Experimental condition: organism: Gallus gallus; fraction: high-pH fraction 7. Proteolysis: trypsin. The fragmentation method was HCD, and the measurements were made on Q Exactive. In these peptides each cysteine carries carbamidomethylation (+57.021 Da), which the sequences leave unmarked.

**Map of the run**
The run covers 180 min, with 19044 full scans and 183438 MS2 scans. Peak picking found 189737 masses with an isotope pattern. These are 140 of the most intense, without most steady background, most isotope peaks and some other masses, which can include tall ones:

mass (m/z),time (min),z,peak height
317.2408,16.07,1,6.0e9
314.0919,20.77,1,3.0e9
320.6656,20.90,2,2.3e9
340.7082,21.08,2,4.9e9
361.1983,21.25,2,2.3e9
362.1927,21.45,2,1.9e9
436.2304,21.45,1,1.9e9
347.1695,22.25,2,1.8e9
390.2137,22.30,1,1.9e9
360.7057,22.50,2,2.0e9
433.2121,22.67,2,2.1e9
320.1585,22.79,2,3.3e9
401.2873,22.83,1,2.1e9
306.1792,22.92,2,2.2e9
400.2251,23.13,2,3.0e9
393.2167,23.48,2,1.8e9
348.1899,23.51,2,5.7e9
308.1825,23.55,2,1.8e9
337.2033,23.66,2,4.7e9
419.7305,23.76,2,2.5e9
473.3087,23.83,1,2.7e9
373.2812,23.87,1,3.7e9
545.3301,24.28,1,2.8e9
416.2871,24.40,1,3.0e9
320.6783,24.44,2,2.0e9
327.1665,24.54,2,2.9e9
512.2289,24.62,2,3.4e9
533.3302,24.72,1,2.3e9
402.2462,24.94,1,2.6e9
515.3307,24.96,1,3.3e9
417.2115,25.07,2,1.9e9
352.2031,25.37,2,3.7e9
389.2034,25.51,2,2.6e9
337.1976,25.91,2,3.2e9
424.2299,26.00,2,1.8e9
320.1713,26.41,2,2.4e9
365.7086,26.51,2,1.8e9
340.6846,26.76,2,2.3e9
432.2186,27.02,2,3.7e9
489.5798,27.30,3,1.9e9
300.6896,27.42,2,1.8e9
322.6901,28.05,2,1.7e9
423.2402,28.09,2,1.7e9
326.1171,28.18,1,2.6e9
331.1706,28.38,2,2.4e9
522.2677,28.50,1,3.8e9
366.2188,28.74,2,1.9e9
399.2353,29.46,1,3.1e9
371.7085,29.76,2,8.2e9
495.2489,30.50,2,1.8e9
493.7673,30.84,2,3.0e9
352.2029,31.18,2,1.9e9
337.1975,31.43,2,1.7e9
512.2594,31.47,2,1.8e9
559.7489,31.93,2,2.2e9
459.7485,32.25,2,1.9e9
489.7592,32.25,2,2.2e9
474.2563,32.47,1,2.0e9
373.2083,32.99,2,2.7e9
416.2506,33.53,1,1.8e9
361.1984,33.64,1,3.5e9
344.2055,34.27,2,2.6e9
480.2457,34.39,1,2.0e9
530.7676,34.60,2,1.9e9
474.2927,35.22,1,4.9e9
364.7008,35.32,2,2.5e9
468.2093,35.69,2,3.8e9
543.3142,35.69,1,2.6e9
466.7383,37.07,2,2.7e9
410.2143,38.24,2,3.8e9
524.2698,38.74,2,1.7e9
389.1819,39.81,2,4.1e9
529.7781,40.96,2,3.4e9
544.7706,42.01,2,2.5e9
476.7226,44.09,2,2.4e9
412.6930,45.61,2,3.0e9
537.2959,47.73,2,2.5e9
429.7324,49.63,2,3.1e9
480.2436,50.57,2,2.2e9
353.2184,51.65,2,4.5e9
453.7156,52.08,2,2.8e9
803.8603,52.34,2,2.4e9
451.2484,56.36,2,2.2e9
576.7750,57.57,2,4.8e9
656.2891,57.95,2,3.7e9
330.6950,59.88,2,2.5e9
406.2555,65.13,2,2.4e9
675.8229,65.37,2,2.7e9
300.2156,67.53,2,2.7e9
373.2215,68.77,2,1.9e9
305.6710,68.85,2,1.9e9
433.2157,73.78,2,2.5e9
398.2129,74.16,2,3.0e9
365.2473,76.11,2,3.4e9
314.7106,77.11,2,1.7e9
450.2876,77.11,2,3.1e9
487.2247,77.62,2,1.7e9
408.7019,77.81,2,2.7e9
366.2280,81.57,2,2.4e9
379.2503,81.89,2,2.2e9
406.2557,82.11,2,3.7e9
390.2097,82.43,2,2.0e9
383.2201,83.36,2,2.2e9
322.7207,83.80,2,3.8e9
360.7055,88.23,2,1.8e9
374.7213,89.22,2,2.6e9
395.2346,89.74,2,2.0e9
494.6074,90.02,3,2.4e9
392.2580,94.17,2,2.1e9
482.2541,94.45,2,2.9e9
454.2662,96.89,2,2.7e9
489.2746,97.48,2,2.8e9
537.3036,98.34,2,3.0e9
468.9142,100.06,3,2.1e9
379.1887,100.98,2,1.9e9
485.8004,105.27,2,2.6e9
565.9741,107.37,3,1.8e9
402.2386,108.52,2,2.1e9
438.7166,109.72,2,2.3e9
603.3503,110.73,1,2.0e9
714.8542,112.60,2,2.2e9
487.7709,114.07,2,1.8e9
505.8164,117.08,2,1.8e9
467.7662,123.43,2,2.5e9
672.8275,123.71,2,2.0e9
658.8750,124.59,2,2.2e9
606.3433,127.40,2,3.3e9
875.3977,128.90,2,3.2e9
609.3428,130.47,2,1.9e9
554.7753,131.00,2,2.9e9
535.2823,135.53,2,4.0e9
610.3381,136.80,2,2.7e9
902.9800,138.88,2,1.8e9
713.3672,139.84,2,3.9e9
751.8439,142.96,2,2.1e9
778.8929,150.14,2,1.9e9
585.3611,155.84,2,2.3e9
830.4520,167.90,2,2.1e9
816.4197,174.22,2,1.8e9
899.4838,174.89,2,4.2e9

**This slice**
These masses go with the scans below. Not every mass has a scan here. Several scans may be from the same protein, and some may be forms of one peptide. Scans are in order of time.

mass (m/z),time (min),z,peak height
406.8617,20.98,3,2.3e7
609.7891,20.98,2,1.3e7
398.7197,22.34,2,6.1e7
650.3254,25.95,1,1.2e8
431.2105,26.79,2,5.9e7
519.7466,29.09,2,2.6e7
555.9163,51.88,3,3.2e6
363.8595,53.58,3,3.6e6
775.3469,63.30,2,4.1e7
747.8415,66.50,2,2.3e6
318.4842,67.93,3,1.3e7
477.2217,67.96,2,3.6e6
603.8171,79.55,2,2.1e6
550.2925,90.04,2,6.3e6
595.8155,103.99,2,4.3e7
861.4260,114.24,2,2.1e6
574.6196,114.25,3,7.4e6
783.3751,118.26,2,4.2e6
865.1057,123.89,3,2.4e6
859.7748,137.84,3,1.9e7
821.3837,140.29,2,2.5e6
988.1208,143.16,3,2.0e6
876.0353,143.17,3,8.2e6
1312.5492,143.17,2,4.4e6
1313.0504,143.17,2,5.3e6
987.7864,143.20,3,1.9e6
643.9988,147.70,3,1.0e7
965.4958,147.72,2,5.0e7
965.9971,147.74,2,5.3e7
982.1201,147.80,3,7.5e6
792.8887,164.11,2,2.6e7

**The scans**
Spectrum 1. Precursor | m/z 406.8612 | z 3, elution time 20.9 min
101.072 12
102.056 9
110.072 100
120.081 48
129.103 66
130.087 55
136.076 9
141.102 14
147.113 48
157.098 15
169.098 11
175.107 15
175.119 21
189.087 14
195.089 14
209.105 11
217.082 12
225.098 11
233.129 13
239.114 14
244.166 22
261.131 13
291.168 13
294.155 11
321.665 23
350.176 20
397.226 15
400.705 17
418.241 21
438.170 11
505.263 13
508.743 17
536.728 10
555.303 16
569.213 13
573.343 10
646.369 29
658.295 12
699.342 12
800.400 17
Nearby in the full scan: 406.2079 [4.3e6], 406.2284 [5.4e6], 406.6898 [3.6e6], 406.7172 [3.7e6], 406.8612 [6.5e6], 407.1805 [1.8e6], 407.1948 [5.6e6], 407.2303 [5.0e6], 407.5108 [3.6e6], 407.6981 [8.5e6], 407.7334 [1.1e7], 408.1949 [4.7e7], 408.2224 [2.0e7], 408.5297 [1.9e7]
Proposed peptide: TTSESSAHSVGR
Assignment confidence: 90%
From: Protein transport protein sec16 (SEC16A, A0A8V1A7G0)
Fragment matches:
101.072 12 unknown
102.056 9 immonium E
110.072 100 immonium H
120.081 48 unknown
129.103 66 unknown
130.087 55 unknown
136.076 9 unknown
141.102 14 unknown
147.113 48 unknown
157.098 15 unknown
169.098 11 unknown
175.107 15 a2
175.119 21 y1
189.087 14 unknown
195.089 14 unknown
209.105 11 unknown
217.082 12 unknown
225.098 11 unknown
233.129 13 unknown
239.114 14 unknown
244.166 22 unknown
261.131 13 unknown
291.168 13 unknown
294.155 11 unknown
321.665 23 unknown
350.176 20 unknown
397.226 15 unknown
400.705 17 y8^2
418.241 21 y4
438.170 11 unknown
505.263 13 unknown
508.743 17 y10^2
536.728 10 unknown
555.303 16 y5
569.213 13 unknown
573.343 10 unknown
646.369 29 unknown
658.295 12 unknown
699.342 12 unknown
800.400 17 y8

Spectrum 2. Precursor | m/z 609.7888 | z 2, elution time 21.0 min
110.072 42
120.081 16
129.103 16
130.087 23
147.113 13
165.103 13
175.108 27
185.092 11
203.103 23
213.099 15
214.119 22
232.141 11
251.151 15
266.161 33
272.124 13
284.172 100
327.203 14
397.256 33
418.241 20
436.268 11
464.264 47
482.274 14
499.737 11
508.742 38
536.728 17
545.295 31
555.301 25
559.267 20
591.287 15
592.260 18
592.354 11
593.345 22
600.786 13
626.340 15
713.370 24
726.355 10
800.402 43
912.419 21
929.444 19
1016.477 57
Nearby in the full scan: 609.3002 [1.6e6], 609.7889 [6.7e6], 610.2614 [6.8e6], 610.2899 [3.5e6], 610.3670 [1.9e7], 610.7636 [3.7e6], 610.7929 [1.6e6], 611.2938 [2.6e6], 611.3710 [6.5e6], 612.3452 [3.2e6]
The same neutral mass as scan 1, in a different charge state and at about the same time. Recurring here: that scan's y4, y5, y8 and y10^2.
Proposed peptide: TTSESSAHSVGR
Assignment confidence: 99%
From: Protein transport protein sec16 (SEC16A, A0A8V1A7G0)
Fragment matches:
110.072 42 immonium H
120.081 16 unknown
129.103 16 unknown
130.087 23 unknown
147.113 13 unknown
165.103 13 unknown
175.108 27 a2
185.092 11 b2-18
203.103 23 b2
213.099 15 unknown
214.119 22 unknown
232.141 11 y2
251.151 15 unknown
266.161 33 unknown
272.124 13 b3-18
284.172 100 unknown
327.203 14 unknown
397.256 33 unknown
418.241 20 y4
436.268 11 unknown
464.264 47 unknown
482.274 14 unknown
499.737 11 y10-18^2
508.742 38 y10^2
536.728 17 unknown
545.295 31 unknown
555.301 25 y5
559.267 20 y11^2
591.287 15 unknown
592.260 18 unknown
592.354 11 unknown
593.345 22 unknown
600.786 13 prec-18^2
626.340 15 y6
713.370 24 y7
726.355 10 unknown
800.402 43 y8
912.419 21 y9-17
929.444 19 y9
1016.477 57 y10

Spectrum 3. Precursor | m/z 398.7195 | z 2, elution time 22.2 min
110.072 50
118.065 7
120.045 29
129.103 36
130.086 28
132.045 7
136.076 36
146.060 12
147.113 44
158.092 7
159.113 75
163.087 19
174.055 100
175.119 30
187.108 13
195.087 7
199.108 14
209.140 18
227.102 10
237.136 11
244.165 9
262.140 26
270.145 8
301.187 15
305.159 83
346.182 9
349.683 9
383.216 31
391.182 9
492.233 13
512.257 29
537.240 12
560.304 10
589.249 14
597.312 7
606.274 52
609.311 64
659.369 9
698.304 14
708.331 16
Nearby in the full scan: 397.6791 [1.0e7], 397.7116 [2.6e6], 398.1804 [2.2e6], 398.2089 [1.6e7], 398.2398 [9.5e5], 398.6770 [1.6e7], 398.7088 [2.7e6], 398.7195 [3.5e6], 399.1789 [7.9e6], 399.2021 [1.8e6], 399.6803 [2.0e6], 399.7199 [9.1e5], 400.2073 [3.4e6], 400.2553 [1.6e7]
Proposed peptide: HVDGQIK
Assignment confidence: 60%
Other candidates: HVLGQDK, probability 5%
Another sequence also explains some of the peaks.
From: Protein transport protein sec16 (SEC16A, A0A8V1A7G0), if the peptide is right
Fragment matches (best match):
110.072 50 immonium H
118.065 7 unknown
120.045 29 unknown
129.103 36 y1-18
130.086 28 y1-17
132.045 7 unknown
136.076 36 unknown
146.060 12 unknown
147.113 44 y1
158.092 7 unknown
159.113 75 unknown
163.087 19 unknown
174.055 100 unknown
175.119 30 unknown
187.108 13 unknown
195.087 7 unknown
199.108 14 unknown
209.140 18 a2
227.102 10 unknown
237.136 11 b2
244.165 9 unknown
262.140 26 unknown
270.145 8 unknown
301.187 15 unknown
305.159 83 unknown
346.182 9 unknown
349.683 9 unknown
383.216 31 unknown
391.182 9 unknown
492.233 13 unknown
512.257 29 unknown
537.240 12 b5
560.304 10 y5
589.249 14 unknown
597.312 7 unknown
606.274 52 unknown
609.311 64 unknown
659.369 9 y6
698.304 14 unknown
708.331 16 unknown

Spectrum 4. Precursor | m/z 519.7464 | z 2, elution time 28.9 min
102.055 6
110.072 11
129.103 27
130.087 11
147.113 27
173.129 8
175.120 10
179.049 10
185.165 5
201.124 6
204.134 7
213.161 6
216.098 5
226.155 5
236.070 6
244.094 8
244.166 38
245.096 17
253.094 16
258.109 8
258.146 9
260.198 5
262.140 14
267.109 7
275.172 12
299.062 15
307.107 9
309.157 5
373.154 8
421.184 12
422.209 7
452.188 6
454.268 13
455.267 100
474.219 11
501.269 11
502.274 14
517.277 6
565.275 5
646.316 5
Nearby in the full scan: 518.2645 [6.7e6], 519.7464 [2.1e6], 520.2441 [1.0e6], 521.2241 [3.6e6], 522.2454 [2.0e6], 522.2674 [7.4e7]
Proposed peptide: NEAHLPDDK
Assignment confidence: 99%
From: Protein transport protein sec16 (SEC16A, A0A8V1A7G0)
Fragment matches:
102.055 6 immonium E
110.072 11 immonium H
129.103 27 y1-18
130.087 11 y1-17
147.113 27 y1
173.129 8 unknown
175.120 10 unknown
179.049 10 unknown
185.165 5 unknown
201.124 6 unknown
204.134 7 unknown
213.161 6 unknown
216.098 5 a2
226.155 5 unknown
236.070 6 unknown
244.094 8 b2
244.166 38 unknown
245.096 17 unknown
253.094 16 unknown
258.109 8 unknown
258.146 9 unknown
260.198 5 unknown
262.140 14 y2
267.109 7 unknown
275.172 12 unknown
299.062 15 unknown
307.107 9 unknown
309.157 5 unknown
373.154 8 unknown
421.184 12 unknown
422.209 7 unknown
452.188 6 b4
454.268 13 unknown
455.267 100 unknown
474.219 11 y4
501.269 11 unknown
502.274 14 unknown
517.277 6 unknown
565.275 5 b5
646.316 5 unknown

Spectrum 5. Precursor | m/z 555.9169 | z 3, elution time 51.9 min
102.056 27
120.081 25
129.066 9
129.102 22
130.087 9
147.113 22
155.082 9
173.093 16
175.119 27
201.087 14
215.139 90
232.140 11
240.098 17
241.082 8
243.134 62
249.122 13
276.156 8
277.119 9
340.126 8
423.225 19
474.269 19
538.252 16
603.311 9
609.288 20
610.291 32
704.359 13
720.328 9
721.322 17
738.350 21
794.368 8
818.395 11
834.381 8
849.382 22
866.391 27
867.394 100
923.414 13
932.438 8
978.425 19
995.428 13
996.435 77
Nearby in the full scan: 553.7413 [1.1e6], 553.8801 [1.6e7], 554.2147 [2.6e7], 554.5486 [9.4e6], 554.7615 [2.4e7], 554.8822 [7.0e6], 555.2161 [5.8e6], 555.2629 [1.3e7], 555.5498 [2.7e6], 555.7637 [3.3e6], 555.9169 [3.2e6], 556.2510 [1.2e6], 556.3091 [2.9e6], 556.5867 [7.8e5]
Proposed peptide: ENNAEGKEEEDFVR
Assignment confidence: 60%
From: Senataxin (SETX, A0A8V1AFJ7), if the peptide is right
Fragment matches:
102.056 27 a1
120.081 25 immonium F
129.066 9 unknown
129.102 22 unknown
130.087 9 unknown
147.113 22 unknown
155.082 9 unknown
173.093 16 unknown
175.119 27 y1
201.087 14 unknown
215.139 90 unknown
232.140 11 unknown
240.098 17 unknown
241.082 8 unknown
243.134 62 unknown
249.122 13 unknown
276.156 8 unknown
277.119 9 unknown
340.126 8 b3-18
423.225 19 unknown
474.269 19 unknown
538.252 16 unknown
603.311 9 unknown
609.288 20 unknown
610.291 32 y10-18^2
704.359 13 unknown
720.328 9 unknown
721.322 17 unknown
738.350 21 unknown
794.368 8 y6
818.395 11 unknown
834.381 8 unknown
849.382 22 unknown
866.391 27 unknown
867.394 100 unknown
923.414 13 y7
932.438 8 unknown
978.425 19 unknown
995.428 13 unknown
996.435 77 unknown

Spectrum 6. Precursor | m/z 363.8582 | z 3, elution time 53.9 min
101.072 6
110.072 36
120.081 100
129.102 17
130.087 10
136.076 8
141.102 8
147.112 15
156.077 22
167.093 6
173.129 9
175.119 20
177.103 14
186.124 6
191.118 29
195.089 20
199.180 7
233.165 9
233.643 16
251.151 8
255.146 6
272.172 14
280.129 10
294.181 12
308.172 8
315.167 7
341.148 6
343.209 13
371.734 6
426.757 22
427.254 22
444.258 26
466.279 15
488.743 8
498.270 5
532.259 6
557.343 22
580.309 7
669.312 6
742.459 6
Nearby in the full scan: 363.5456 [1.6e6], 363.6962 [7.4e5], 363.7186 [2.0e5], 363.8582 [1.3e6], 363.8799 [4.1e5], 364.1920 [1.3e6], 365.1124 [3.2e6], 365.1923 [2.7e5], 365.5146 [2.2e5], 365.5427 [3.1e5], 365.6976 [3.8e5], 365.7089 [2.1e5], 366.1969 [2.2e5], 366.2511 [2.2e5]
Proposed peptide: LGHLHFQTH
Assignment confidence: 80%
From: Senataxin (SETX, A0A8V1AFJ7), if the peptide is right
Fragment matches:
101.072 6 immonium Q
110.072 36 immonium H
120.081 100 immonium F
129.102 17 unknown
130.087 10 unknown
136.076 8 unknown
141.102 8 unknown
147.112 15 unknown
156.077 22 y1
167.093 6 unknown
173.129 9 unknown
175.119 20 unknown
177.103 14 unknown
186.124 6 unknown
191.118 29 unknown
195.089 20 unknown
199.180 7 unknown
233.165 9 unknown
233.643 16 unknown
251.151 8 unknown
255.146 6 unknown
272.172 14 unknown
280.129 10 unknown
294.181 12 unknown
308.172 8 b3
315.167 7 unknown
341.148 6 unknown
343.209 13 unknown
371.734 6 unknown
426.757 22 unknown
427.254 22 unknown
444.258 26 unknown
466.279 15 unknown
488.743 8 y8^2
498.270 5 unknown
532.259 6 y4
557.343 22 unknown
580.309 7 unknown
669.312 6 y5
742.459 6 unknown

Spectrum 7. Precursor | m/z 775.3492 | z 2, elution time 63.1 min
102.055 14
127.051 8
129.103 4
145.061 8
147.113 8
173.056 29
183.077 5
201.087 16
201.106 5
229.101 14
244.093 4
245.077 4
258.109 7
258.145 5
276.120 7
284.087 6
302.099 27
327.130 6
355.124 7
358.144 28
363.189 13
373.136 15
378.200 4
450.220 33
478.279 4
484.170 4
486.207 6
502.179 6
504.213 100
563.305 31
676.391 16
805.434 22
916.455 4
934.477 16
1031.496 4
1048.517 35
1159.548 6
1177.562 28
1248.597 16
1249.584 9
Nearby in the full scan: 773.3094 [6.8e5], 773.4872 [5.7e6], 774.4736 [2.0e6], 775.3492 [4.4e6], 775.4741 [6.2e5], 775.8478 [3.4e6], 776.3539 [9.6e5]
Proposed peptide: GDEAENEEILSSEK
Assignment confidence: 99%
From: Protein transport protein sec16 (SEC16A, A0A8V1A7G0)
Fragment matches:
102.055 14 immonium E
127.051 8 unknown
129.103 4 y1-18
145.061 8 a2
147.113 8 y1
173.056 29 b2
183.077 5 internal EA-18
201.087 16 internal EA
201.106 5 unknown
229.101 14 unknown
244.093 4 internal EN
245.077 4 internal DE
258.109 7 unknown
258.145 5 y2-18
276.120 7 unknown
284.087 6 b3-18
302.099 27 b3
327.130 6 unknown
355.124 7 b4-18
358.144 28 unknown
363.189 13 y3
373.136 15 b4
378.200 4 unknown
450.220 33 y4
478.279 4 unknown
484.170 4 b5-18
486.207 6 unknown
502.179 6 b5
504.213 100 unknown
563.305 31 y5
676.391 16 y6
805.434 22 y7
916.455 4 unknown
934.477 16 y8
1031.496 4 y9-17
1048.517 35 y9
1159.548 6 y10-18
1177.562 28 y10
1248.597 16 y11
1249.584 9 unknown

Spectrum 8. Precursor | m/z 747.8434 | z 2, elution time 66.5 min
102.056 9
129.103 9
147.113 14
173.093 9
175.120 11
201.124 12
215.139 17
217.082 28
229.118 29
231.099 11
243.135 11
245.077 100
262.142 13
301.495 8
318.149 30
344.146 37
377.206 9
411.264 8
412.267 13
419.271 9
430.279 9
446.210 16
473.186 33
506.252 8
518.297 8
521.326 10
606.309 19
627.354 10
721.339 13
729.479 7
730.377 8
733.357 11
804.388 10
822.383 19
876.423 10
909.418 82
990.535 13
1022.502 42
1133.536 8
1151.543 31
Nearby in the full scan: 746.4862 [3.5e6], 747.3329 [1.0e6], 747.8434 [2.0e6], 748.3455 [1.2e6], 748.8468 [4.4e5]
Proposed peptide: DEVEISTDGSTVDK
Assignment confidence: 99%
From: Senataxin (SETX, A0A8V1AFJ7)
Fragment matches:
102.056 9 immonium E
129.103 9 y1-18
147.113 14 y1
173.093 9 unknown
175.120 11 unknown
201.124 12 internal IS
215.139 17 internal EI-28
217.082 28 a2
229.118 29 internal EV
231.099 11 unknown
243.135 11 internal EI
245.077 100 b2
262.142 13 y2
301.495 8 unknown
318.149 30 unknown
344.146 37 b3
377.206 9 unknown
411.264 8 unknown
412.267 13 unknown
419.271 9 unknown
430.279 9 unknown
446.210 16 y9-18^2
473.186 33 b4
506.252 8 unknown
518.297 8 unknown
521.326 10 unknown
606.309 19 y6
627.354 10 unknown
721.339 13 y7
729.479 7 unknown
730.377 8 unknown
733.357 11 unknown
804.388 10 unknown
822.383 19 y8
876.423 10 unknown
909.418 82 y9
990.535 13 unknown
1022.502 42 y10
1133.536 8 y11-18
1151.543 31 y11

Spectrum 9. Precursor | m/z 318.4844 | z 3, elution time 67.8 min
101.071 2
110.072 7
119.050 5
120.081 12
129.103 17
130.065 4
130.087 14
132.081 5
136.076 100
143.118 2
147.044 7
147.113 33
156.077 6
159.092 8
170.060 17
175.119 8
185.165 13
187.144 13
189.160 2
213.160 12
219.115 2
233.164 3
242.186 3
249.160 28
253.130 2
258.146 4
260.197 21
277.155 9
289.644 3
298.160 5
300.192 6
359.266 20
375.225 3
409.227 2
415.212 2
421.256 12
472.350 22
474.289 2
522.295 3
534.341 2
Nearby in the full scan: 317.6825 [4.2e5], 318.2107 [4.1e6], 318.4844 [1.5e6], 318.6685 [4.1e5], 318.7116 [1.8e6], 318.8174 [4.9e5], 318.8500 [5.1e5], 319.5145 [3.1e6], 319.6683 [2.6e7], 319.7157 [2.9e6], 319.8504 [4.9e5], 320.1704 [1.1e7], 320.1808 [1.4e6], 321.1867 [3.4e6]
Proposed peptide: WGDWRPH
Assignment confidence: 75%
From: Protein transport protein sec16 (SEC16A, A0A8V1A7G0) (or a close relative), if the peptide is right
Fragment matches:
101.071 2 unknown
110.072 7 immonium H
119.050 5 unknown
120.081 12 unknown
129.103 17 unknown
130.065 4 unknown
130.087 14 unknown
132.081 5 unknown
136.076 100 unknown
143.118 2 unknown
147.044 7 unknown
147.113 33 unknown
156.077 6 y1
159.092 8 immonium W
170.060 17 unknown
175.119 8 unknown
185.165 13 unknown
187.144 13 unknown
189.160 2 unknown
213.160 12 unknown
219.115 2 unknown
233.164 3 unknown
242.186 3 unknown
249.160 28 unknown
253.130 2 y2
258.146 4 unknown
260.197 21 unknown
277.155 9 unknown
289.644 3 y4-17^2
298.160 5 y4^2
300.192 6 unknown
359.266 20 unknown
375.225 3 unknown
409.227 2 y3
415.212 2 unknown
421.256 12 unknown
472.350 22 unknown
474.289 2 unknown
522.295 3 unknown
534.341 2 unknown

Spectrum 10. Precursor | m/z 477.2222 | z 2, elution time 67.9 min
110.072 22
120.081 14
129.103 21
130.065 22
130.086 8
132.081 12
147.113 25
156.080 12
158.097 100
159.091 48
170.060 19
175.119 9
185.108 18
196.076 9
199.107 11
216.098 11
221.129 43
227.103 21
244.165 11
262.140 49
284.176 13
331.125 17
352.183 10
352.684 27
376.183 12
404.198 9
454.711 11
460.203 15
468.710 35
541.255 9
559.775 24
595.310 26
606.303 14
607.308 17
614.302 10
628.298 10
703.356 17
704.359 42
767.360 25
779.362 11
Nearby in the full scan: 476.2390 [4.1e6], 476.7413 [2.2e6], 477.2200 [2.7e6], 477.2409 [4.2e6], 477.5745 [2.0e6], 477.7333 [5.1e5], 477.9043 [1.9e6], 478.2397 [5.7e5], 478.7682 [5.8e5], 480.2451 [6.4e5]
Proposed peptide: WGDWRPH
Assignment confidence: 35%
From: Protein transport protein sec16 (SEC16A, A0A8V1A7G0) (or a close relative), if the peptide is right
Fragment matches:
110.072 22 immonium H
120.081 14 unknown
129.103 21 unknown
130.065 22 unknown
130.086 8 unknown
132.081 12 unknown
147.113 25 unknown
156.080 12 y1
158.097 100 unknown
159.091 48 immonium W
170.060 19 unknown
175.119 9 unknown
185.108 18 unknown
196.076 9 unknown
199.107 11 unknown
216.098 11 unknown
221.129 43 unknown
227.103 21 unknown
244.165 11 unknown
262.140 49 unknown
284.176 13 unknown
331.125 17 unknown
352.183 10 unknown
352.684 27 unknown
376.183 12 unknown
404.198 9 unknown
454.711 11 unknown
460.203 15 unknown
468.710 35 prec-17^2
541.255 9 unknown
559.775 24 unknown
595.310 26 y4
606.303 14 unknown
607.308 17 unknown
614.302 10 unknown
628.298 10 unknown
703.356 17 unknown
704.359 42 unknown
767.360 25 y6
779.362 11 unknown

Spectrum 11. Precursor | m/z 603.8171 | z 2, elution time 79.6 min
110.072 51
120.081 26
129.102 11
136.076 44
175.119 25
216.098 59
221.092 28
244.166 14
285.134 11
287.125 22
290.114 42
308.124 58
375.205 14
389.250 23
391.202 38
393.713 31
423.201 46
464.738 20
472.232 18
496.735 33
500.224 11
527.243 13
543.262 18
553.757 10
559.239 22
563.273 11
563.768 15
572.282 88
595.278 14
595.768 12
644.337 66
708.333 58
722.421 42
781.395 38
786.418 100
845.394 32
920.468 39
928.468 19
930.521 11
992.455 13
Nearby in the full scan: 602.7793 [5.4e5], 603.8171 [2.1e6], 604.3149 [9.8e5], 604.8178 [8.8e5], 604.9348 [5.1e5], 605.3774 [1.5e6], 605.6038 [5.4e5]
Proposed peptide: YGSLPGQM[Oxidation]LPK
Assignment confidence: 90%
From: Protein transport protein sec16 (SEC16A, A0A8V1A7G0)
Fragment matches:
110.072 51 unknown
120.081 26 unknown
129.102 11 y1-18
136.076 44 immonium Y
175.119 25 unknown
216.098 59 unknown
221.092 28 b2
244.166 14 y2
285.134 11 unknown
287.125 22 unknown
290.114 42 b3-18
308.124 58 b3
375.205 14 unknown
389.250 23 unknown
391.202 38 unknown
393.713 31 y7^2
423.201 46 unknown
464.738 20 unknown
472.232 18 unknown
496.735 33 unknown
500.224 11 unknown
527.243 13 unknown
543.262 18 internal PGQM[Oxidation]L
553.757 10 unknown
559.239 22 unknown
563.273 11 unknown
563.768 15 unknown
572.282 88 unknown
595.278 14 unknown
595.768 12 unknown
644.337 66 unknown
708.333 58 unknown
722.421 42 y7-64
781.395 38 unknown
786.418 100 y7
845.394 32 unknown
920.468 39 unknown
928.468 19 unknown
930.521 11 unknown
992.455 13 unknown

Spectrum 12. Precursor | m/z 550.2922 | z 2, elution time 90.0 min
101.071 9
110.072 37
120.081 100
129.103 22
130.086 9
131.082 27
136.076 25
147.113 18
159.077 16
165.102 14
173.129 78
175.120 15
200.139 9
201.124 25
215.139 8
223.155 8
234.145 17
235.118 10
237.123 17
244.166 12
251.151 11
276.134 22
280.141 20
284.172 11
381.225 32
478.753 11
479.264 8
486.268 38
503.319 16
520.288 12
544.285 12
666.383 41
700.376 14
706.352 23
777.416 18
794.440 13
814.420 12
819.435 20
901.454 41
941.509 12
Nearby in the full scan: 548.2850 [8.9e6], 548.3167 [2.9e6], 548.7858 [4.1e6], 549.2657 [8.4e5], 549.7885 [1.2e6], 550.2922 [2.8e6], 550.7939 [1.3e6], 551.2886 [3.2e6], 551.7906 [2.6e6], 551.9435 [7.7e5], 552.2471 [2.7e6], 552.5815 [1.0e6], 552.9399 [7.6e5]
Proposed peptide: SAFQYGLVSK
Assignment confidence: 99%
From: Senataxin (SETX, A0A8V1AFJ7)
Fragment matches:
101.071 9 immonium Q
110.072 37 unknown
120.081 100 immonium F
129.103 22 y1-18
130.086 9 y1-17
131.082 27 a2
136.076 25 immonium Y
147.113 18 y1
159.077 16 b2
165.102 14 unknown
173.129 78 unknown
175.120 15 unknown
200.139 9 unknown
201.124 25 unknown
215.139 8 unknown
223.155 8 unknown
234.145 17 y2
235.118 10 unknown
237.123 17 unknown
244.166 12 unknown
251.151 11 unknown
276.134 22 unknown
280.141 20 unknown
284.172 11 unknown
381.225 32 unknown
478.753 11 unknown
479.264 8 unknown
486.268 38 unknown
503.319 16 y5
520.288 12 unknown
544.285 12 unknown
666.383 41 y6
700.376 14 unknown
706.352 23 unknown
777.416 18 y7-17
794.440 13 y7
814.420 12 unknown
819.435 20 unknown
901.454 41 unknown
941.509 12 y8

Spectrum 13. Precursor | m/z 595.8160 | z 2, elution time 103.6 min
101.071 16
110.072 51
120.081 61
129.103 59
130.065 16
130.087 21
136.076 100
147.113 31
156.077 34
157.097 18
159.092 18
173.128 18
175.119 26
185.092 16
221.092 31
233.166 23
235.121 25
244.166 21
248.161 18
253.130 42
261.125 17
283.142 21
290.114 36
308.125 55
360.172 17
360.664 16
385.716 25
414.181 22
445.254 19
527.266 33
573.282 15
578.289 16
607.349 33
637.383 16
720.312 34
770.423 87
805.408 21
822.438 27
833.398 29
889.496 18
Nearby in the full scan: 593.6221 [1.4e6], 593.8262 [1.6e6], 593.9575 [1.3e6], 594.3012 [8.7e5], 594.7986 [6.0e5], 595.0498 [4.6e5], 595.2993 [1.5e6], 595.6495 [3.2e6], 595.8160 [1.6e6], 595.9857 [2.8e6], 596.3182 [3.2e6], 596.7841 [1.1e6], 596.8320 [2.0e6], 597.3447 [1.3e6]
Compared with scan 11, the neutral mass is about 16.00 Da lighter. Shared peaks include scan 11's b2, b3 and y2. Shifted by that mass, divided by the ion's charge: scan 11's y7 to 770.423, y7^2 to 385.716.
Proposed peptide: YGSLPGQMLPK
Assignment confidence: 99%
From: Protein transport protein sec16 (SEC16A, A0A8V1A7G0)
Fragment matches:
101.071 16 immonium Q
110.072 51 unknown
120.081 61 unknown
129.103 59 y1-18
130.065 16 unknown
130.087 21 y1-17
136.076 100 immonium Y
147.113 31 y1
156.077 34 unknown
157.097 18 unknown
159.092 18 unknown
173.128 18 unknown
175.119 26 unknown
185.092 16 unknown
221.092 31 b2
233.166 23 unknown
235.121 25 unknown
244.166 21 y2
248.161 18 unknown
253.130 42 unknown
261.125 17 unknown
283.142 21 internal PGQ
290.114 36 b3-18
308.125 55 b3
360.172 17 unknown
360.664 16 unknown
385.716 25 y7^2
414.181 22 internal PGQM
445.254 19 unknown
527.266 33 internal PGQML
573.282 15 unknown
578.289 16 unknown
607.349 33 unknown
637.383 16 unknown
720.312 34 unknown
770.423 87 y7
805.408 21 unknown
822.438 27 unknown
833.398 29 unknown
889.496 18 unknown

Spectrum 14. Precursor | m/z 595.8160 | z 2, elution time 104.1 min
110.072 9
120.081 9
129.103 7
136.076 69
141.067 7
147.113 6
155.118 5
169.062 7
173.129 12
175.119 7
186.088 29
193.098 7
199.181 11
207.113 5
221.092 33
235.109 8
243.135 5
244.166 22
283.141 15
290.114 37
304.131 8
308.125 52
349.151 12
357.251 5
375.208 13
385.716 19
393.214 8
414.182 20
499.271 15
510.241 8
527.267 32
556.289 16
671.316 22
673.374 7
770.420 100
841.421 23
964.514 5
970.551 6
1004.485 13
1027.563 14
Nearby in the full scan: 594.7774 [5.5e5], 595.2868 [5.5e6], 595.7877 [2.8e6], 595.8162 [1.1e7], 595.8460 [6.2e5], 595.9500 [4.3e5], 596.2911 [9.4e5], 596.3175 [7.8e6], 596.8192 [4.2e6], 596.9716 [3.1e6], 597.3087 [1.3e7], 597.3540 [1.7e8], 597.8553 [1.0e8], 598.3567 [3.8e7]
Same precursor as scan 13. Recurring here: scan 13's b2, b3, y1, y2, y7 and y7^2.
Proposed peptide: YGSLPGQMLPK
Assignment confidence: 99%
From: Protein transport protein sec16 (SEC16A, A0A8V1A7G0)
Fragment matches:
110.072 9 unknown
120.081 9 unknown
129.103 7 y1-18
136.076 69 immonium Y
141.067 7 unknown
147.113 6 y1
155.118 5 unknown
169.062 7 unknown
173.129 12 unknown
175.119 7 unknown
186.088 29 internal GQ
193.098 7 a2
199.181 11 unknown
207.113 5 unknown
221.092 33 b2
235.109 8 unknown
243.135 5 unknown
244.166 22 y2
283.141 15 internal PGQ
290.114 37 b3-18
304.131 8 unknown
308.125 52 b3
349.151 12 unknown
357.251 5 y3
375.208 13 unknown
385.716 19 y7^2
393.214 8 unknown
414.182 20 internal PGQM
499.271 15 unknown
510.241 8 unknown
527.267 32 internal PGQML
556.289 16 unknown
671.316 22 unknown
673.374 7 y6
770.420 100 y7
841.421 23 unknown
964.514 5 unknown
970.551 6 unknown
1004.485 13 unknown
1027.563 14 y10

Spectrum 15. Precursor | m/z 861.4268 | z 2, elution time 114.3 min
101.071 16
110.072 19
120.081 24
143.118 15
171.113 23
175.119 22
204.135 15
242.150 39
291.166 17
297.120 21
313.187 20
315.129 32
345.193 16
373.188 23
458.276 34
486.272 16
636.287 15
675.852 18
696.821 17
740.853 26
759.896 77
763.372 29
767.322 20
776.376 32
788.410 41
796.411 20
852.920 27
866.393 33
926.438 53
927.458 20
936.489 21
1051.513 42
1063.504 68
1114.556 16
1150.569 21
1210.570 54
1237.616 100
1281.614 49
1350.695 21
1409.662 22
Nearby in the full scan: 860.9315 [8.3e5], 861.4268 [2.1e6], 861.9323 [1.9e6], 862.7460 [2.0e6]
Proposed peptide: GLAAQAFHYCEVISR
Assignment confidence: 99%
From: Protein transport protein sec16 (SEC16A, A0A8V1A7G0)
Fragment matches:
101.071 16 immonium Q
110.072 19 immonium H
120.081 24 immonium F
143.118 15 a2
171.113 23 b2
175.119 22 y1
204.135 15 unknown
242.150 39 b3
291.166 17 unknown
297.120 21 unknown
313.187 20 b4
315.129 32 unknown
345.193 16 unknown
373.188 23 unknown
458.276 34 unknown
486.272 16 unknown
636.287 15 unknown
675.852 18 unknown
696.821 17 y11-17^2
740.853 26 y12^2
759.896 77 unknown
763.372 29 y6
767.322 20 unknown
776.376 32 y13^2
788.410 41 unknown
796.411 20 b8
852.920 27 prec-17^2
866.393 33 unknown
926.438 53 y7
927.458 20 unknown
936.489 21 unknown
1051.513 42 unknown
1063.504 68 y8
1114.556 16 unknown
1150.569 21 unknown
1210.570 54 y9
1237.616 100 unknown
1281.614 49 y10
1350.695 21 unknown
1409.662 22 y11

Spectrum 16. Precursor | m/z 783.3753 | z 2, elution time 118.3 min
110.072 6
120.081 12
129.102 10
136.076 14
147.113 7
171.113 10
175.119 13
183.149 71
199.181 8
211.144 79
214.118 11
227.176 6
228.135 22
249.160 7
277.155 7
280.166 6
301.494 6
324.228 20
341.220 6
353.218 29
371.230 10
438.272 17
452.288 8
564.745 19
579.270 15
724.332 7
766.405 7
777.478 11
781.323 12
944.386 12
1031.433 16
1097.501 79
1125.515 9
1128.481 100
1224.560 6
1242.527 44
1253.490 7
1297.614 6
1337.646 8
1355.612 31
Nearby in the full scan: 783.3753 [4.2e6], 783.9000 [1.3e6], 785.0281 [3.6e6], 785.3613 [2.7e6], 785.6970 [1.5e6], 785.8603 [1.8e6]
Proposed peptide: PIINPSYSDFCPR
Assignment confidence: 99%
From: Senataxin (SETX, A0A8V1AFJ7)
Fragment matches:
110.072 6 unknown
120.081 12 immonium F
129.102 10 unknown
136.076 14 immonium Y
147.113 7 unknown
171.113 10 unknown
175.119 13 y1
183.149 71 a2
199.181 8 internal II-28
211.144 79 b2
214.118 11 unknown
227.176 6 internal II
228.135 22 internal IN
249.160 7 unknown
277.155 7 unknown
280.166 6 unknown
301.494 6 unknown
324.228 20 b3
341.220 6 internal IIN
353.218 29 unknown
371.230 10 unknown
438.272 17 b4
452.288 8 unknown
564.745 19 y9^2
579.270 15 y4
724.332 7 unknown
766.405 7 unknown
777.478 11 unknown
781.323 12 y6
944.386 12 y7
1031.433 16 y8
1097.501 79 unknown
1125.515 9 unknown
1128.481 100 y9
1224.560 6 unknown
1242.527 44 y10
1253.490 7 unknown
1297.614 6 unknown
1337.646 8 unknown
1355.612 31 y11

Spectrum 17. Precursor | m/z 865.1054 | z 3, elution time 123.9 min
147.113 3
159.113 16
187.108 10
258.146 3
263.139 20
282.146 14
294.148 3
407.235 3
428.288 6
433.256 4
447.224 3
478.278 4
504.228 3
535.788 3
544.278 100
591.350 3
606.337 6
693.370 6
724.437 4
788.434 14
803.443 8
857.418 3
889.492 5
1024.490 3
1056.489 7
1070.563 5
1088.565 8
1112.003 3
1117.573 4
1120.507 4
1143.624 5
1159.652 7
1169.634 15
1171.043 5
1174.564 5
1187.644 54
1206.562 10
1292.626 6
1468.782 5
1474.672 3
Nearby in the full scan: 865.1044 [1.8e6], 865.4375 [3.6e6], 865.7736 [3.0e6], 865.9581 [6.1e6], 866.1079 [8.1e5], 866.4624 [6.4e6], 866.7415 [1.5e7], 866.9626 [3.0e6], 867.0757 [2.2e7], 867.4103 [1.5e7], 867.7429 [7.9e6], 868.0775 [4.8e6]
Proposed peptide: HNLLQSPVNSSDIASNQPANVLM[Oxidation]K
Assignment confidence: 90%
From: Protein transport protein sec16 (SEC16A, A0A8V1A7G0)
Fragment matches:
147.113 3 y1
159.113 16 unknown
187.108 10 unknown
258.146 3 unknown
263.139 20 unknown
282.146 14 unknown
294.148 3 y2
407.235 3 y3
428.288 6 unknown
433.256 4 unknown
447.224 3 unknown
478.278 4 b4
504.228 3 unknown
535.788 3 unknown
544.278 100 unknown
591.350 3 unknown
606.337 6 b5
693.370 6 b6
724.437 4 y7-64
788.434 14 y7
803.443 8 unknown
857.418 3 unknown
889.492 5 b8
1024.490 3 unknown
1056.489 7 unknown
1070.563 5 unknown
1088.565 8 unknown
1112.003 3 unknown
1117.573 4 y10
1120.507 4 unknown
1143.624 5 unknown
1159.652 7 unknown
1169.634 15 unknown
1171.043 5 unknown
1174.564 5 unknown
1187.644 54 unknown
1206.562 10 unknown
1292.626 6 b12
1468.782 5 unknown
1474.672 3 unknown

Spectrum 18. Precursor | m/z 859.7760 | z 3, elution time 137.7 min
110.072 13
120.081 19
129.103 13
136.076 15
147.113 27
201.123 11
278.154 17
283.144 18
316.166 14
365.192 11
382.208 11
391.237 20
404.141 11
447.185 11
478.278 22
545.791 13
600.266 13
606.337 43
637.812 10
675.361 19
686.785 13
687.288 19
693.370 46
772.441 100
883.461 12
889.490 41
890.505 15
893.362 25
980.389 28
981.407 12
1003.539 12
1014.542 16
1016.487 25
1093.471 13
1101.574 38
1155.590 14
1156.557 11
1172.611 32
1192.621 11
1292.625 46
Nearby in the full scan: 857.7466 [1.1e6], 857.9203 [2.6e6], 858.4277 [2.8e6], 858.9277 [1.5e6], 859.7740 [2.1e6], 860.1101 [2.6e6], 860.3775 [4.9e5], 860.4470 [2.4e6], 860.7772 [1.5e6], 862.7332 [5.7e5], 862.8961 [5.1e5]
Compared with scan 17, this peptide measures about 15.99 Da lighter. The peaks in common include that scan's b4, b5, b6, b8, b12 and y1. Shifted by that mass: that scan's y2 to 278.154, y3 to 391.237, y7 to 772.441, y10 to 1101.574.
Proposed peptide: HNLLQSPVNSSDIASNQPANVLMK
Assignment confidence: 99%
From: Protein transport protein sec16 (SEC16A, A0A8V1A7G0)
Fragment matches:
110.072 13 immonium H
120.081 19 unknown
129.103 13 y1-18
136.076 15 unknown
147.113 27 y1
201.123 11 unknown
278.154 17 y2
283.144 18 unknown
316.166 14 unknown
365.192 11 b3
382.208 11 internal PANV
391.237 20 y3
404.141 11 internal NSSD
447.185 11 unknown
478.278 22 b4
545.791 13 b10^2
600.266 13 internal PVNSSD
606.337 43 b5
637.812 10 b12-18^2
675.361 19 b6-18
686.785 13 unknown
687.288 19 unknown
693.370 46 b6
772.441 100 y7
883.461 12 unknown
889.490 41 b8
890.505 15 unknown
893.362 25 unknown
980.389 28 unknown
981.407 12 unknown
1003.539 12 b9
1014.542 16 y9
1016.487 25 unknown
1093.471 13 unknown
1101.574 38 y10
1155.590 14 y11-17
1156.557 11 unknown
1172.611 32 y11
1192.621 11 unknown
1292.625 46 b12

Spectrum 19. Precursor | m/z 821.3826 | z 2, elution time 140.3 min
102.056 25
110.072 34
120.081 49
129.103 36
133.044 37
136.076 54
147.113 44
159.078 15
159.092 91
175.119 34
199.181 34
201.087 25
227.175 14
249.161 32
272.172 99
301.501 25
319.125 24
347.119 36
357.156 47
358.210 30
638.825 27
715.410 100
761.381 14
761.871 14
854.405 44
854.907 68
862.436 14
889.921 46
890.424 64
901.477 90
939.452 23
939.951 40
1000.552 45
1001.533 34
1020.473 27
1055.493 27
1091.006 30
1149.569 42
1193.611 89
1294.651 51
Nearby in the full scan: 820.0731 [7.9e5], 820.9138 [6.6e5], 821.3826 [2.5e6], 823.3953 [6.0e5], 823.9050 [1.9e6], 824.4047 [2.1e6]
Proposed peptide: WCTPSGLDATEYLK at M+1
Assignment confidence: 55%
From: Senataxin (SETX, A0A8V1AFJ7), if the peptide is right
Fragment matches:
102.056 25 immonium E
110.072 34 unknown
120.081 49 unknown
129.103 36 y1-18
133.044 37 immonium C(cam)
136.076 54 immonium Y
147.113 44 y1
159.078 15 unknown
159.092 91 immonium W
175.119 34 unknown
199.181 34 unknown
201.087 25 unknown
227.175 14 unknown
249.161 32 unknown
272.172 99 unknown
301.501 25 unknown
319.125 24 a2
347.119 36 b2
357.156 47 unknown
358.210 30 unknown
638.825 27 y12-18^2
715.410 100 unknown
761.381 14 unknown
761.871 14 unknown
854.405 44 unknown
854.907 68 unknown
862.436 14 unknown
889.921 46 unknown
890.424 64 unknown
901.477 90 unknown
939.452 23 unknown
939.951 40 unknown
1000.552 45 unknown
1001.533 34 unknown
1020.473 27 unknown
1055.493 27 unknown
1091.006 30 unknown
1149.569 42 unknown
1193.611 89 y11
1294.651 51 y12

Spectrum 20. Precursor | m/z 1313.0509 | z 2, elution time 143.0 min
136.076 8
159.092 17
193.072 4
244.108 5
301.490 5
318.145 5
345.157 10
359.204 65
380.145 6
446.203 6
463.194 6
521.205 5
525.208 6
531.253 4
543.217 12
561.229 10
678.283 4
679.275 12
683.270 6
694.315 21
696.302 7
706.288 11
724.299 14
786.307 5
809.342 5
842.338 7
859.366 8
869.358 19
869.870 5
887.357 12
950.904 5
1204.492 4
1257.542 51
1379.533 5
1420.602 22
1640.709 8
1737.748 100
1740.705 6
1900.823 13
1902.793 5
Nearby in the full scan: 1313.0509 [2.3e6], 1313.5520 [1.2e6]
Proposed peptide: TGWTDYYPGYYPSTYDYGDPSR at M+1
Assignment confidence: 99%
From: Protein transport protein sec16 (SEC16A, A0A8V1A7G0)
Fragment matches:
136.076 8 immonium Y
159.092 17 immonium W
193.072 4 unknown
244.108 5 internal GW
301.490 5 unknown
318.145 5 internal YPG
345.157 10 b3
359.204 65 y3
380.145 6 internal TDY
446.203 6 b4
463.194 6 unknown
521.205 5 unknown
525.208 6 unknown
531.253 4 y5
543.217 12 b5-18
561.229 10 b5
678.283 4 unknown
679.275 12 unknown
683.270 6 unknown
694.315 21 y6
696.302 7 a6
706.288 11 b6-18
724.299 14 b6
786.307 5 unknown
809.342 5 y7
842.338 7 unknown
859.366 8 a7
869.358 19 unknown
869.870 5 unknown
887.357 12 b7
950.904 5 y16^2
1204.492 4 b10
1257.542 51 y11
1379.533 5 unknown
1420.602 22 y12
1640.709 8 unknown
1737.748 100 y15
1740.705 6 unknown
1900.823 13 y16
1902.793 5 unknown

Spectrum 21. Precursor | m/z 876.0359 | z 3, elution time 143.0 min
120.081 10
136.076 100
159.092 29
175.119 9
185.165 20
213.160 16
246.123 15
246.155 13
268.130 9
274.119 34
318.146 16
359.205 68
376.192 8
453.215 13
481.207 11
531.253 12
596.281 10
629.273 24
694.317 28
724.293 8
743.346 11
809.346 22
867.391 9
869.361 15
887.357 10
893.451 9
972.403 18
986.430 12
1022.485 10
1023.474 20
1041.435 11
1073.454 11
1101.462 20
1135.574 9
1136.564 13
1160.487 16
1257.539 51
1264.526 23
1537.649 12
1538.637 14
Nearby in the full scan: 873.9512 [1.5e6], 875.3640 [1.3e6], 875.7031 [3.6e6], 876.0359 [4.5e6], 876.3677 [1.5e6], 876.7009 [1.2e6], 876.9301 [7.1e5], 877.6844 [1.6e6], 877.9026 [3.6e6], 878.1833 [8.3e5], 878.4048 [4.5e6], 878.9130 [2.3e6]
Proposed peptide: TGWTDYYPGYYPSTYDYGDPSR at M+2
Assignment confidence: 99%
From: Protein transport protein sec16 (SEC16A, A0A8V1A7G0)
Fragment matches:
120.081 10 unknown
136.076 100 immonium Y
159.092 29 immonium W
175.119 9 y1
185.165 20 unknown
213.160 16 unknown
246.123 15 unknown
246.155 13 unknown
268.130 9 unknown
274.119 34 unknown
318.146 16 internal YPG
359.205 68 y3
376.192 8 unknown
453.215 13 unknown
481.207 11 internal YYPG
531.253 12 y5
596.281 10 unknown
629.273 24 y11^2
694.317 28 y6
724.293 8 b6
743.346 11 unknown
809.346 22 y7
867.391 9 unknown
869.361 15 unknown
887.357 10 b7
893.451 9 unknown
972.403 18 y8
986.430 12 unknown
1022.485 10 unknown
1023.474 20 unknown
1041.435 11 b9
1073.454 11 y9
1101.462 20 unknown
1135.574 9 unknown
1136.564 13 unknown
1160.487 16 y10
1257.539 51 y11
1264.526 23 unknown
1537.649 12 unknown
1538.637 14 unknown

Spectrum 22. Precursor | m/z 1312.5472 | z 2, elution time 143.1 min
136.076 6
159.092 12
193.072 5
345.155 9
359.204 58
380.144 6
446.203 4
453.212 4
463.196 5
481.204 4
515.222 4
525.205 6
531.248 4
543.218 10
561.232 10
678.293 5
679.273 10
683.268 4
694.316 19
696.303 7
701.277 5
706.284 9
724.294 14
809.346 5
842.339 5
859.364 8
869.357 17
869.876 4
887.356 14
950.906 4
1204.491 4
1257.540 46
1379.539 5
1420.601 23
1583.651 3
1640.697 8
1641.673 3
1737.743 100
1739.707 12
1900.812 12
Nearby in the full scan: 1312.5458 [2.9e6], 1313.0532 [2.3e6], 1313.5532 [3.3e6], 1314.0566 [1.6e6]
Proposed peptide: TGWTDYYPGYYPSTYDYGDPSR
Assignment confidence: 99%
From: Protein transport protein sec16 (SEC16A, A0A8V1A7G0)
Fragment matches:
136.076 6 immonium Y
159.092 12 immonium W
193.072 5 unknown
345.155 9 b3
359.204 58 y3
380.144 6 internal TDY
446.203 4 b4
453.212 4 unknown
463.196 5 unknown
481.204 4 unknown
515.222 4 unknown
525.205 6 unknown
531.248 4 y5
543.218 10 b5-18
561.232 10 b5
678.293 5 unknown
679.273 10 unknown
683.268 4 unknown
694.316 19 y6
696.303 7 a6
701.277 5 unknown
706.284 9 b6-18
724.294 14 b6
809.346 5 y7
842.339 5 unknown
859.364 8 a7
869.357 17 unknown
869.876 4 unknown
887.356 14 b7
950.906 4 y16^2
1204.491 4 b10
1257.540 46 y11
1379.539 5 unknown
1420.601 23 y12
1583.651 3 y13
1640.697 8 y14
1641.673 3 unknown
1737.743 100 y15
1739.707 12 unknown
1900.812 12 y16

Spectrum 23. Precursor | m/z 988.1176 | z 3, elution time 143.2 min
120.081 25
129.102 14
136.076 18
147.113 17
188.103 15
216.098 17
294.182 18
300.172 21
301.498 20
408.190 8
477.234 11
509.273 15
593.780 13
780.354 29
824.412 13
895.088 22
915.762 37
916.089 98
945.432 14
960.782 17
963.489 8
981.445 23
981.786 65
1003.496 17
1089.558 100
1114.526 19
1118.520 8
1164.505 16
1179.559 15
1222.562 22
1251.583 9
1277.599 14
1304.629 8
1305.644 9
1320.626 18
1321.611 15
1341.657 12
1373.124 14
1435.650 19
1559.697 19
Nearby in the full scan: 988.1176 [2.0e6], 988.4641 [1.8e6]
Proposed peptide: QSPGM[Oxidation]SETSNRPIPTDQDSGSLSMFFK at M+2
Assignment confidence: 85%
From: Protein transport protein sec16 (SEC16A, A0A8V1A7G0)
Fragment matches:
120.081 25 immonium F
129.102 14 y1-18
136.076 18 unknown
147.113 17 y1
188.103 15 a2
216.098 17 b2
294.182 18 y2
300.172 21 unknown
301.498 20 unknown
408.190 8 unknown
477.234 11 unknown
509.273 15 unknown
593.780 13 unknown
780.354 29 y14^2
824.412 13 unknown
895.088 22 unknown
915.762 37 unknown
916.089 98 unknown
945.432 14 unknown
960.782 17 unknown
963.489 8 y17^2
981.445 23 prec-18^3
981.786 65 prec-17^3
1003.496 17 y9
1089.558 100 unknown
1114.526 19 y20^2
1118.520 8 y10
1164.505 16 unknown
1179.559 15 unknown
1222.562 22 y22^2
1251.583 9 unknown
1277.599 14 unknown
1304.629 8 unknown
1305.644 9 unknown
1320.626 18 unknown
1321.611 15 unknown
1341.657 12 unknown
1373.124 14 y25^2
1435.650 19 unknown
1559.697 19 y14

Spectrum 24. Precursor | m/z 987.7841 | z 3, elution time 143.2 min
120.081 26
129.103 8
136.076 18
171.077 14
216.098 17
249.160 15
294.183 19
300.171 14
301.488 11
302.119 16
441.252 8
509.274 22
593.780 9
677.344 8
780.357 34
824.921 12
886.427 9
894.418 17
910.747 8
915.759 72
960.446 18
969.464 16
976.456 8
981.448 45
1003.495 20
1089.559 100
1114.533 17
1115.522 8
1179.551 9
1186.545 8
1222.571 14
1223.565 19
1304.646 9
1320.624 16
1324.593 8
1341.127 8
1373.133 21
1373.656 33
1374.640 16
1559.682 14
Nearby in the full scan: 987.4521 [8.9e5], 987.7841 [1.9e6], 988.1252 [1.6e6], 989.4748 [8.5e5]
Proposed peptide: QSPGM[Oxidation]SETSNRPIPTDQDSGSLSMFFK at M+1
Assignment confidence: 90%
From: Protein transport protein sec16 (SEC16A, A0A8V1A7G0)
Fragment matches:
120.081 26 immonium F
129.103 8 y1-18
136.076 18 unknown
171.077 14 unknown
216.098 17 b2
249.160 15 unknown
294.183 19 y2
300.171 14 unknown
301.488 11 unknown
302.119 16 internal PGM[Oxidation]
441.252 8 y3
509.274 22 unknown
593.780 9 unknown
677.344 8 unknown
780.357 34 y14^2
824.921 12 unknown
886.427 9 unknown
894.418 17 unknown
910.747 8 unknown
915.759 72 y25^3
960.446 18 unknown
969.464 16 unknown
976.456 8 unknown
981.448 45 prec-18^3
1003.495 20 y9
1089.559 100 unknown
1114.533 17 y20^2
1115.522 8 unknown
1179.551 9 unknown
1186.545 8 unknown
1222.571 14 y22^2
1223.565 19 unknown
1304.646 9 unknown
1320.624 16 unknown
1324.593 8 y24^2
1341.127 8 y25-64^2
1373.133 21 y25^2
1373.656 33 unknown
1374.640 16 unknown
1559.682 14 y14

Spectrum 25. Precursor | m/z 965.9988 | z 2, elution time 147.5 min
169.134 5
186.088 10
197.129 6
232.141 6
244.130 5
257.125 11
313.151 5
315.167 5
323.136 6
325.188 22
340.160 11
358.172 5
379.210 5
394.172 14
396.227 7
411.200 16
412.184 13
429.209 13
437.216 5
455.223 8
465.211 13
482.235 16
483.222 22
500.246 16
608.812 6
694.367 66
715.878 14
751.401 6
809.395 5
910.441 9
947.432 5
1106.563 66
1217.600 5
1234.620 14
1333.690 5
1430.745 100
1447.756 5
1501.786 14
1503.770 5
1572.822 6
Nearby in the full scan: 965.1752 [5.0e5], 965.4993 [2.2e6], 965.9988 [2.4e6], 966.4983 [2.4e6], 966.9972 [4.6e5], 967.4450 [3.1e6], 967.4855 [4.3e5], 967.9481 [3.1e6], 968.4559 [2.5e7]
Proposed peptide: ANATAAPVQPVTDPFAFGR at M+1
Assignment confidence: 99%
From: Protein transport protein sec16 (SEC16A, A0A8V1A7G0)
Fragment matches:
169.134 5 internal PV-28
186.088 10 b2
197.129 6 internal PV
232.141 6 y2
244.130 5 internal ATA
257.125 11 b3
313.151 5 unknown
315.167 5 internal ATAA
323.136 6 unknown
325.188 22 internal PVQ
340.160 11 b4-18
358.172 5 b4
379.210 5 y3
394.172 14 unknown
396.227 7 internal APVQ
411.200 16 b5-18
412.184 13 b5-17
429.209 13 b5
437.216 5 unknown
455.223 8 unknown
465.211 13 unknown
482.235 16 b6-18
483.222 22 b6-17
500.246 16 b6
608.812 6 y11-18^2
694.367 66 y6
715.878 14 y13^2
751.401 6 y14^2
809.395 5 y7
910.441 9 y8
947.432 5 unknown
1106.563 66 y10
1217.600 5 y11-17
1234.620 14 y11
1333.690 5 b14
1430.745 100 y13
1447.756 5 unknown
1501.786 14 y14
1503.770 5 unknown
1572.822 6 y15

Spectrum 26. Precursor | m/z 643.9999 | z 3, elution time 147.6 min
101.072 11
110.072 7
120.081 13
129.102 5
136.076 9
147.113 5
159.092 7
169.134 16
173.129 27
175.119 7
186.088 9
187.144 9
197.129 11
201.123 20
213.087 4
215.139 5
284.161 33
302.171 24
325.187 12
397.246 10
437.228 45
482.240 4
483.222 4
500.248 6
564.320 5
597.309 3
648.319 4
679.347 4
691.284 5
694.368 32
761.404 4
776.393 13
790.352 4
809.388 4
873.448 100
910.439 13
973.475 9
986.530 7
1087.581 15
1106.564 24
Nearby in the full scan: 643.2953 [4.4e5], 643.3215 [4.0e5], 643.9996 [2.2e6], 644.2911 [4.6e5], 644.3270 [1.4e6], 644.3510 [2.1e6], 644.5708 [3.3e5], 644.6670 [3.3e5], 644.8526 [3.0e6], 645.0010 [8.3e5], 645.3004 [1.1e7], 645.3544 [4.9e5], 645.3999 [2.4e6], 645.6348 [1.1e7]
Proposed peptide: ANATAAPVQPVTDPFAFGR
Assignment confidence: 90%
From: Protein transport protein sec16 (SEC16A, A0A8V1A7G0)
Fragment matches:
101.072 11 immonium Q
110.072 7 unknown
120.081 13 immonium F
129.102 5 unknown
136.076 9 unknown
147.113 5 unknown
159.092 7 unknown
169.134 16 unknown
173.129 27 unknown
175.119 7 y1
186.088 9 b2
187.144 9 unknown
197.129 11 unknown
201.123 20 unknown
213.087 4 unknown
215.139 5 unknown
284.161 33 unknown
302.171 24 unknown
325.187 12 internal PVQ
397.246 10 unknown
437.228 45 unknown
482.240 4 b6-18
483.222 4 b6-17
500.248 6 b6
564.320 5 unknown
597.309 3 unknown
648.319 4 unknown
679.347 4 b8-17
691.284 5 unknown
694.368 32 y6
761.404 4 unknown
776.393 13 unknown
790.352 4 unknown
809.388 4 y7
873.448 100 unknown
910.439 13 y8
973.475 9 unknown
986.530 7 unknown
1087.581 15 unknown
1106.564 24 y10
Probably mixed in: SITLPPDEIFR, charge 2, m/z 644.35; its peaks: b2 201.123, b3 302.171, y6 776.393, y7 873.448, y8 986.530, y9 1087.581

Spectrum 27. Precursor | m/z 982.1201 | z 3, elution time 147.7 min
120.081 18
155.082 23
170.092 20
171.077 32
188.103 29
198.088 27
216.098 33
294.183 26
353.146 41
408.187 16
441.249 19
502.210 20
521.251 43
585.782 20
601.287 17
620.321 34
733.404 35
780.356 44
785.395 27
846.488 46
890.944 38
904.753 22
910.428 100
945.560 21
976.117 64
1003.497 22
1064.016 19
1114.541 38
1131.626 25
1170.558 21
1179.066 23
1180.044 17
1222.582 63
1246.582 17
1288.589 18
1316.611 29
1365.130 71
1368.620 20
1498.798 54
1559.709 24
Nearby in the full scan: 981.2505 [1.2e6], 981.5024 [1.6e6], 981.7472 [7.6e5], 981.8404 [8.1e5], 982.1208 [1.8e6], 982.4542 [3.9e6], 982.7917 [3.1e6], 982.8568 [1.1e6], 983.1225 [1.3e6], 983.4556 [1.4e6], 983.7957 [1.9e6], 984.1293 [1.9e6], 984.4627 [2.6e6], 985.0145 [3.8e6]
Proposed peptide: QSPGMSETSNRPIPTDQDSGSLSMFFK
Assignment confidence: 90%
From: Protein transport protein sec16 (SEC16A, A0A8V1A7G0)
Fragment matches:
120.081 18 immonium F
155.082 23 internal PG
170.092 20 unknown
171.077 32 unknown
188.103 29 a2
198.088 27 b2-18
216.098 33 b2
294.183 26 y2
353.146 41 b4-17
408.187 16 unknown
441.249 19 y3
502.210 20 unknown
521.251 43 unknown
585.782 20 unknown
601.287 17 unknown
620.321 34 unknown
733.404 35 unknown
780.356 44 y14^2
785.395 27 unknown
846.488 46 unknown
890.944 38 unknown
904.753 22 unknown
910.428 100 y25^3
945.560 21 unknown
976.117 64 prec-18^3
1003.497 22 y9
1064.016 19 y19^2
1114.541 38 y20^2
1131.626 25 unknown
1170.558 21 y21-17^2
1179.066 23 y21^2
1180.044 17 unknown
1222.582 63 y22^2
1246.582 17 y11
1288.589 18 unknown
1316.611 29 y24^2
1365.130 71 y25^2
1368.620 20 b13-17
1498.798 54 unknown
1559.709 24 y14

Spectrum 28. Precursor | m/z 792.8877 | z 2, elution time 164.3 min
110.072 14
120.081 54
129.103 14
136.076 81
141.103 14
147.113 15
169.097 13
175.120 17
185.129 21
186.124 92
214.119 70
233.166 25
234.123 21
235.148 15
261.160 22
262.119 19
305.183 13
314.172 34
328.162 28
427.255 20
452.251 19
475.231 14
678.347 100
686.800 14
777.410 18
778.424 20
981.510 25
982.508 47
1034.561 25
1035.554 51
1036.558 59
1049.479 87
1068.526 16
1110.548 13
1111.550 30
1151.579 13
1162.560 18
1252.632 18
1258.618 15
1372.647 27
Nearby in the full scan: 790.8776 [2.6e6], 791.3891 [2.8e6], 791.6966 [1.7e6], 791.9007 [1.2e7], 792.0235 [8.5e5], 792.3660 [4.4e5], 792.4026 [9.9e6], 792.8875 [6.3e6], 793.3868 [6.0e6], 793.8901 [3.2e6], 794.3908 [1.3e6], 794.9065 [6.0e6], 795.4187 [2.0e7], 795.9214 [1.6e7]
Proposed peptide: NVNFEGFVPEFASK
Assignment confidence: 99%
From: Protein transport protein sec16 (SEC16A, A0A8V1A7G0)
Fragment matches:
110.072 14 unknown
120.081 54 immonium F
129.103 14 y1-18
136.076 81 unknown
141.103 14 unknown
147.113 15 y1
169.097 13 unknown
175.120 17 unknown
185.129 21 unknown
186.124 92 a2
214.119 70 b2
233.166 25 unknown
234.123 21 unknown
235.148 15 unknown
261.160 22 unknown
262.119 19 unknown
305.183 13 y3
314.172 34 unknown
328.162 28 b3
427.255 20 unknown
452.251 19 y4
475.231 14 b4
678.347 100 y6
686.800 14 unknown
777.410 18 y7
778.424 20 unknown
981.510 25 y9
982.508 47 unknown
1034.561 25 unknown
1035.554 51 unknown
1036.558 59 unknown
1049.479 87 unknown
1068.526 16 unknown
1110.548 13 y10
1111.550 30 unknown
1151.579 13 unknown
1162.560 18 unknown
1252.632 18 unknown
1258.618 15 unknown
1372.647 27 unknown

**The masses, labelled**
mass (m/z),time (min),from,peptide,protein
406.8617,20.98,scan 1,TTSESSAHSVGR,SEC16A
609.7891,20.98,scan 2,TTSESSAHSVGR,SEC16A
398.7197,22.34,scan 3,HVDGQIK (uncertain),"SEC16A, if the peptide is right"
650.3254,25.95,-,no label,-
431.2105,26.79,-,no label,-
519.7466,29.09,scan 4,NEAHLPDDK,SEC16A
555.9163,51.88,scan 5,ENNAEGKEEEDFVR (uncertain),"SETX, if the peptide is right"
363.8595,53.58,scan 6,LGHLHFQTH (uncertain),"SETX, if the peptide is right"
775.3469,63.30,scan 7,GDEAENEEILSSEK,SEC16A
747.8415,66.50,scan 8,DEVEISTDGSTVDK,SETX
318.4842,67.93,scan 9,WGDWRPH (uncertain),"SEC16A (or a close relative), if the peptide is right"
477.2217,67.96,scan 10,WGDWRPH (only a guess),"SEC16A (or a close relative), if the peptide is right"
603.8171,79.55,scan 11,YGSLPGQM[Oxidation]LPK,SEC16A
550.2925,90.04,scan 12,SAFQYGLVSK,SETX
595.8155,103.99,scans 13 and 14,YGSLPGQMLPK,SEC16A
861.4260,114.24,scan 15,GLAAQAFHYCEVISR,SEC16A
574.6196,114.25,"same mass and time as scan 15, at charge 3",GLAAQAFHYCEVISR,SEC16A
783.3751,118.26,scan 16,PIINPSYSDFCPR,SETX
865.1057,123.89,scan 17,HNLLQSPVNSSDIASNQPANVLM[Oxidation]K,SEC16A
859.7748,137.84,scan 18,HNLLQSPVNSSDIASNQPANVLMK,SEC16A
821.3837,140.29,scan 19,WCTPSGLDATEYLK at M+1 (uncertain),"SETX, if the peptide is right"
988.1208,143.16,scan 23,QSPGM[Oxidation]SETSNRPIPTDQDSGSLSMFFK at M+2,SEC16A
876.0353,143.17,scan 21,TGWTDYYPGYYPSTYDYGDPSR at M+2,SEC16A
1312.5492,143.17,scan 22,TGWTDYYPGYYPSTYDYGDPSR,SEC16A
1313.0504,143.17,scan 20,TGWTDYYPGYYPSTYDYGDPSR at M+1,SEC16A
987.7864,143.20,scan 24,QSPGM[Oxidation]SETSNRPIPTDQDSGSLSMFFK at M+1,SEC16A
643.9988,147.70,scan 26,ANATAAPVQPVTDPFAFGR,SEC16A
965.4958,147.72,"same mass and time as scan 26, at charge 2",ANATAAPVQPVTDPFAFGR,SEC16A
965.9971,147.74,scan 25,ANATAAPVQPVTDPFAFGR at M+1,SEC16A
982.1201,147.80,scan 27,QSPGMSETSNRPIPTDQDSGSLSMFFK,SEC16A
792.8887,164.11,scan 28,NVNFEGFVPEFASK,SEC16A

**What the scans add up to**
- Scans 1, 2, 4, 7, 11, 13, 14, 15, 17, 18, 20, 21, 22, 23, 24, 25, 26, 27 and 28: 10 peptides of Protein transport protein sec16 (SEC16A, A0A8V1A7G0). These scans cover residues 35-53, 346-386, 514-524, 942-965, 977-990, 1312-1333, 1882-1896, 2158-2169 and 2218-2226 of its 2456 residues. Scans 3, 9 and 10 may belong here too.
- Scans 8, 12 and 16: 3 peptides of Senataxin (SETX, A0A8V1AFJ7). These scans cover residues 884-893, 1274-1287 and 2015-2027 of its 2801 residues. Scans 5, 6 and 19 may belong here too.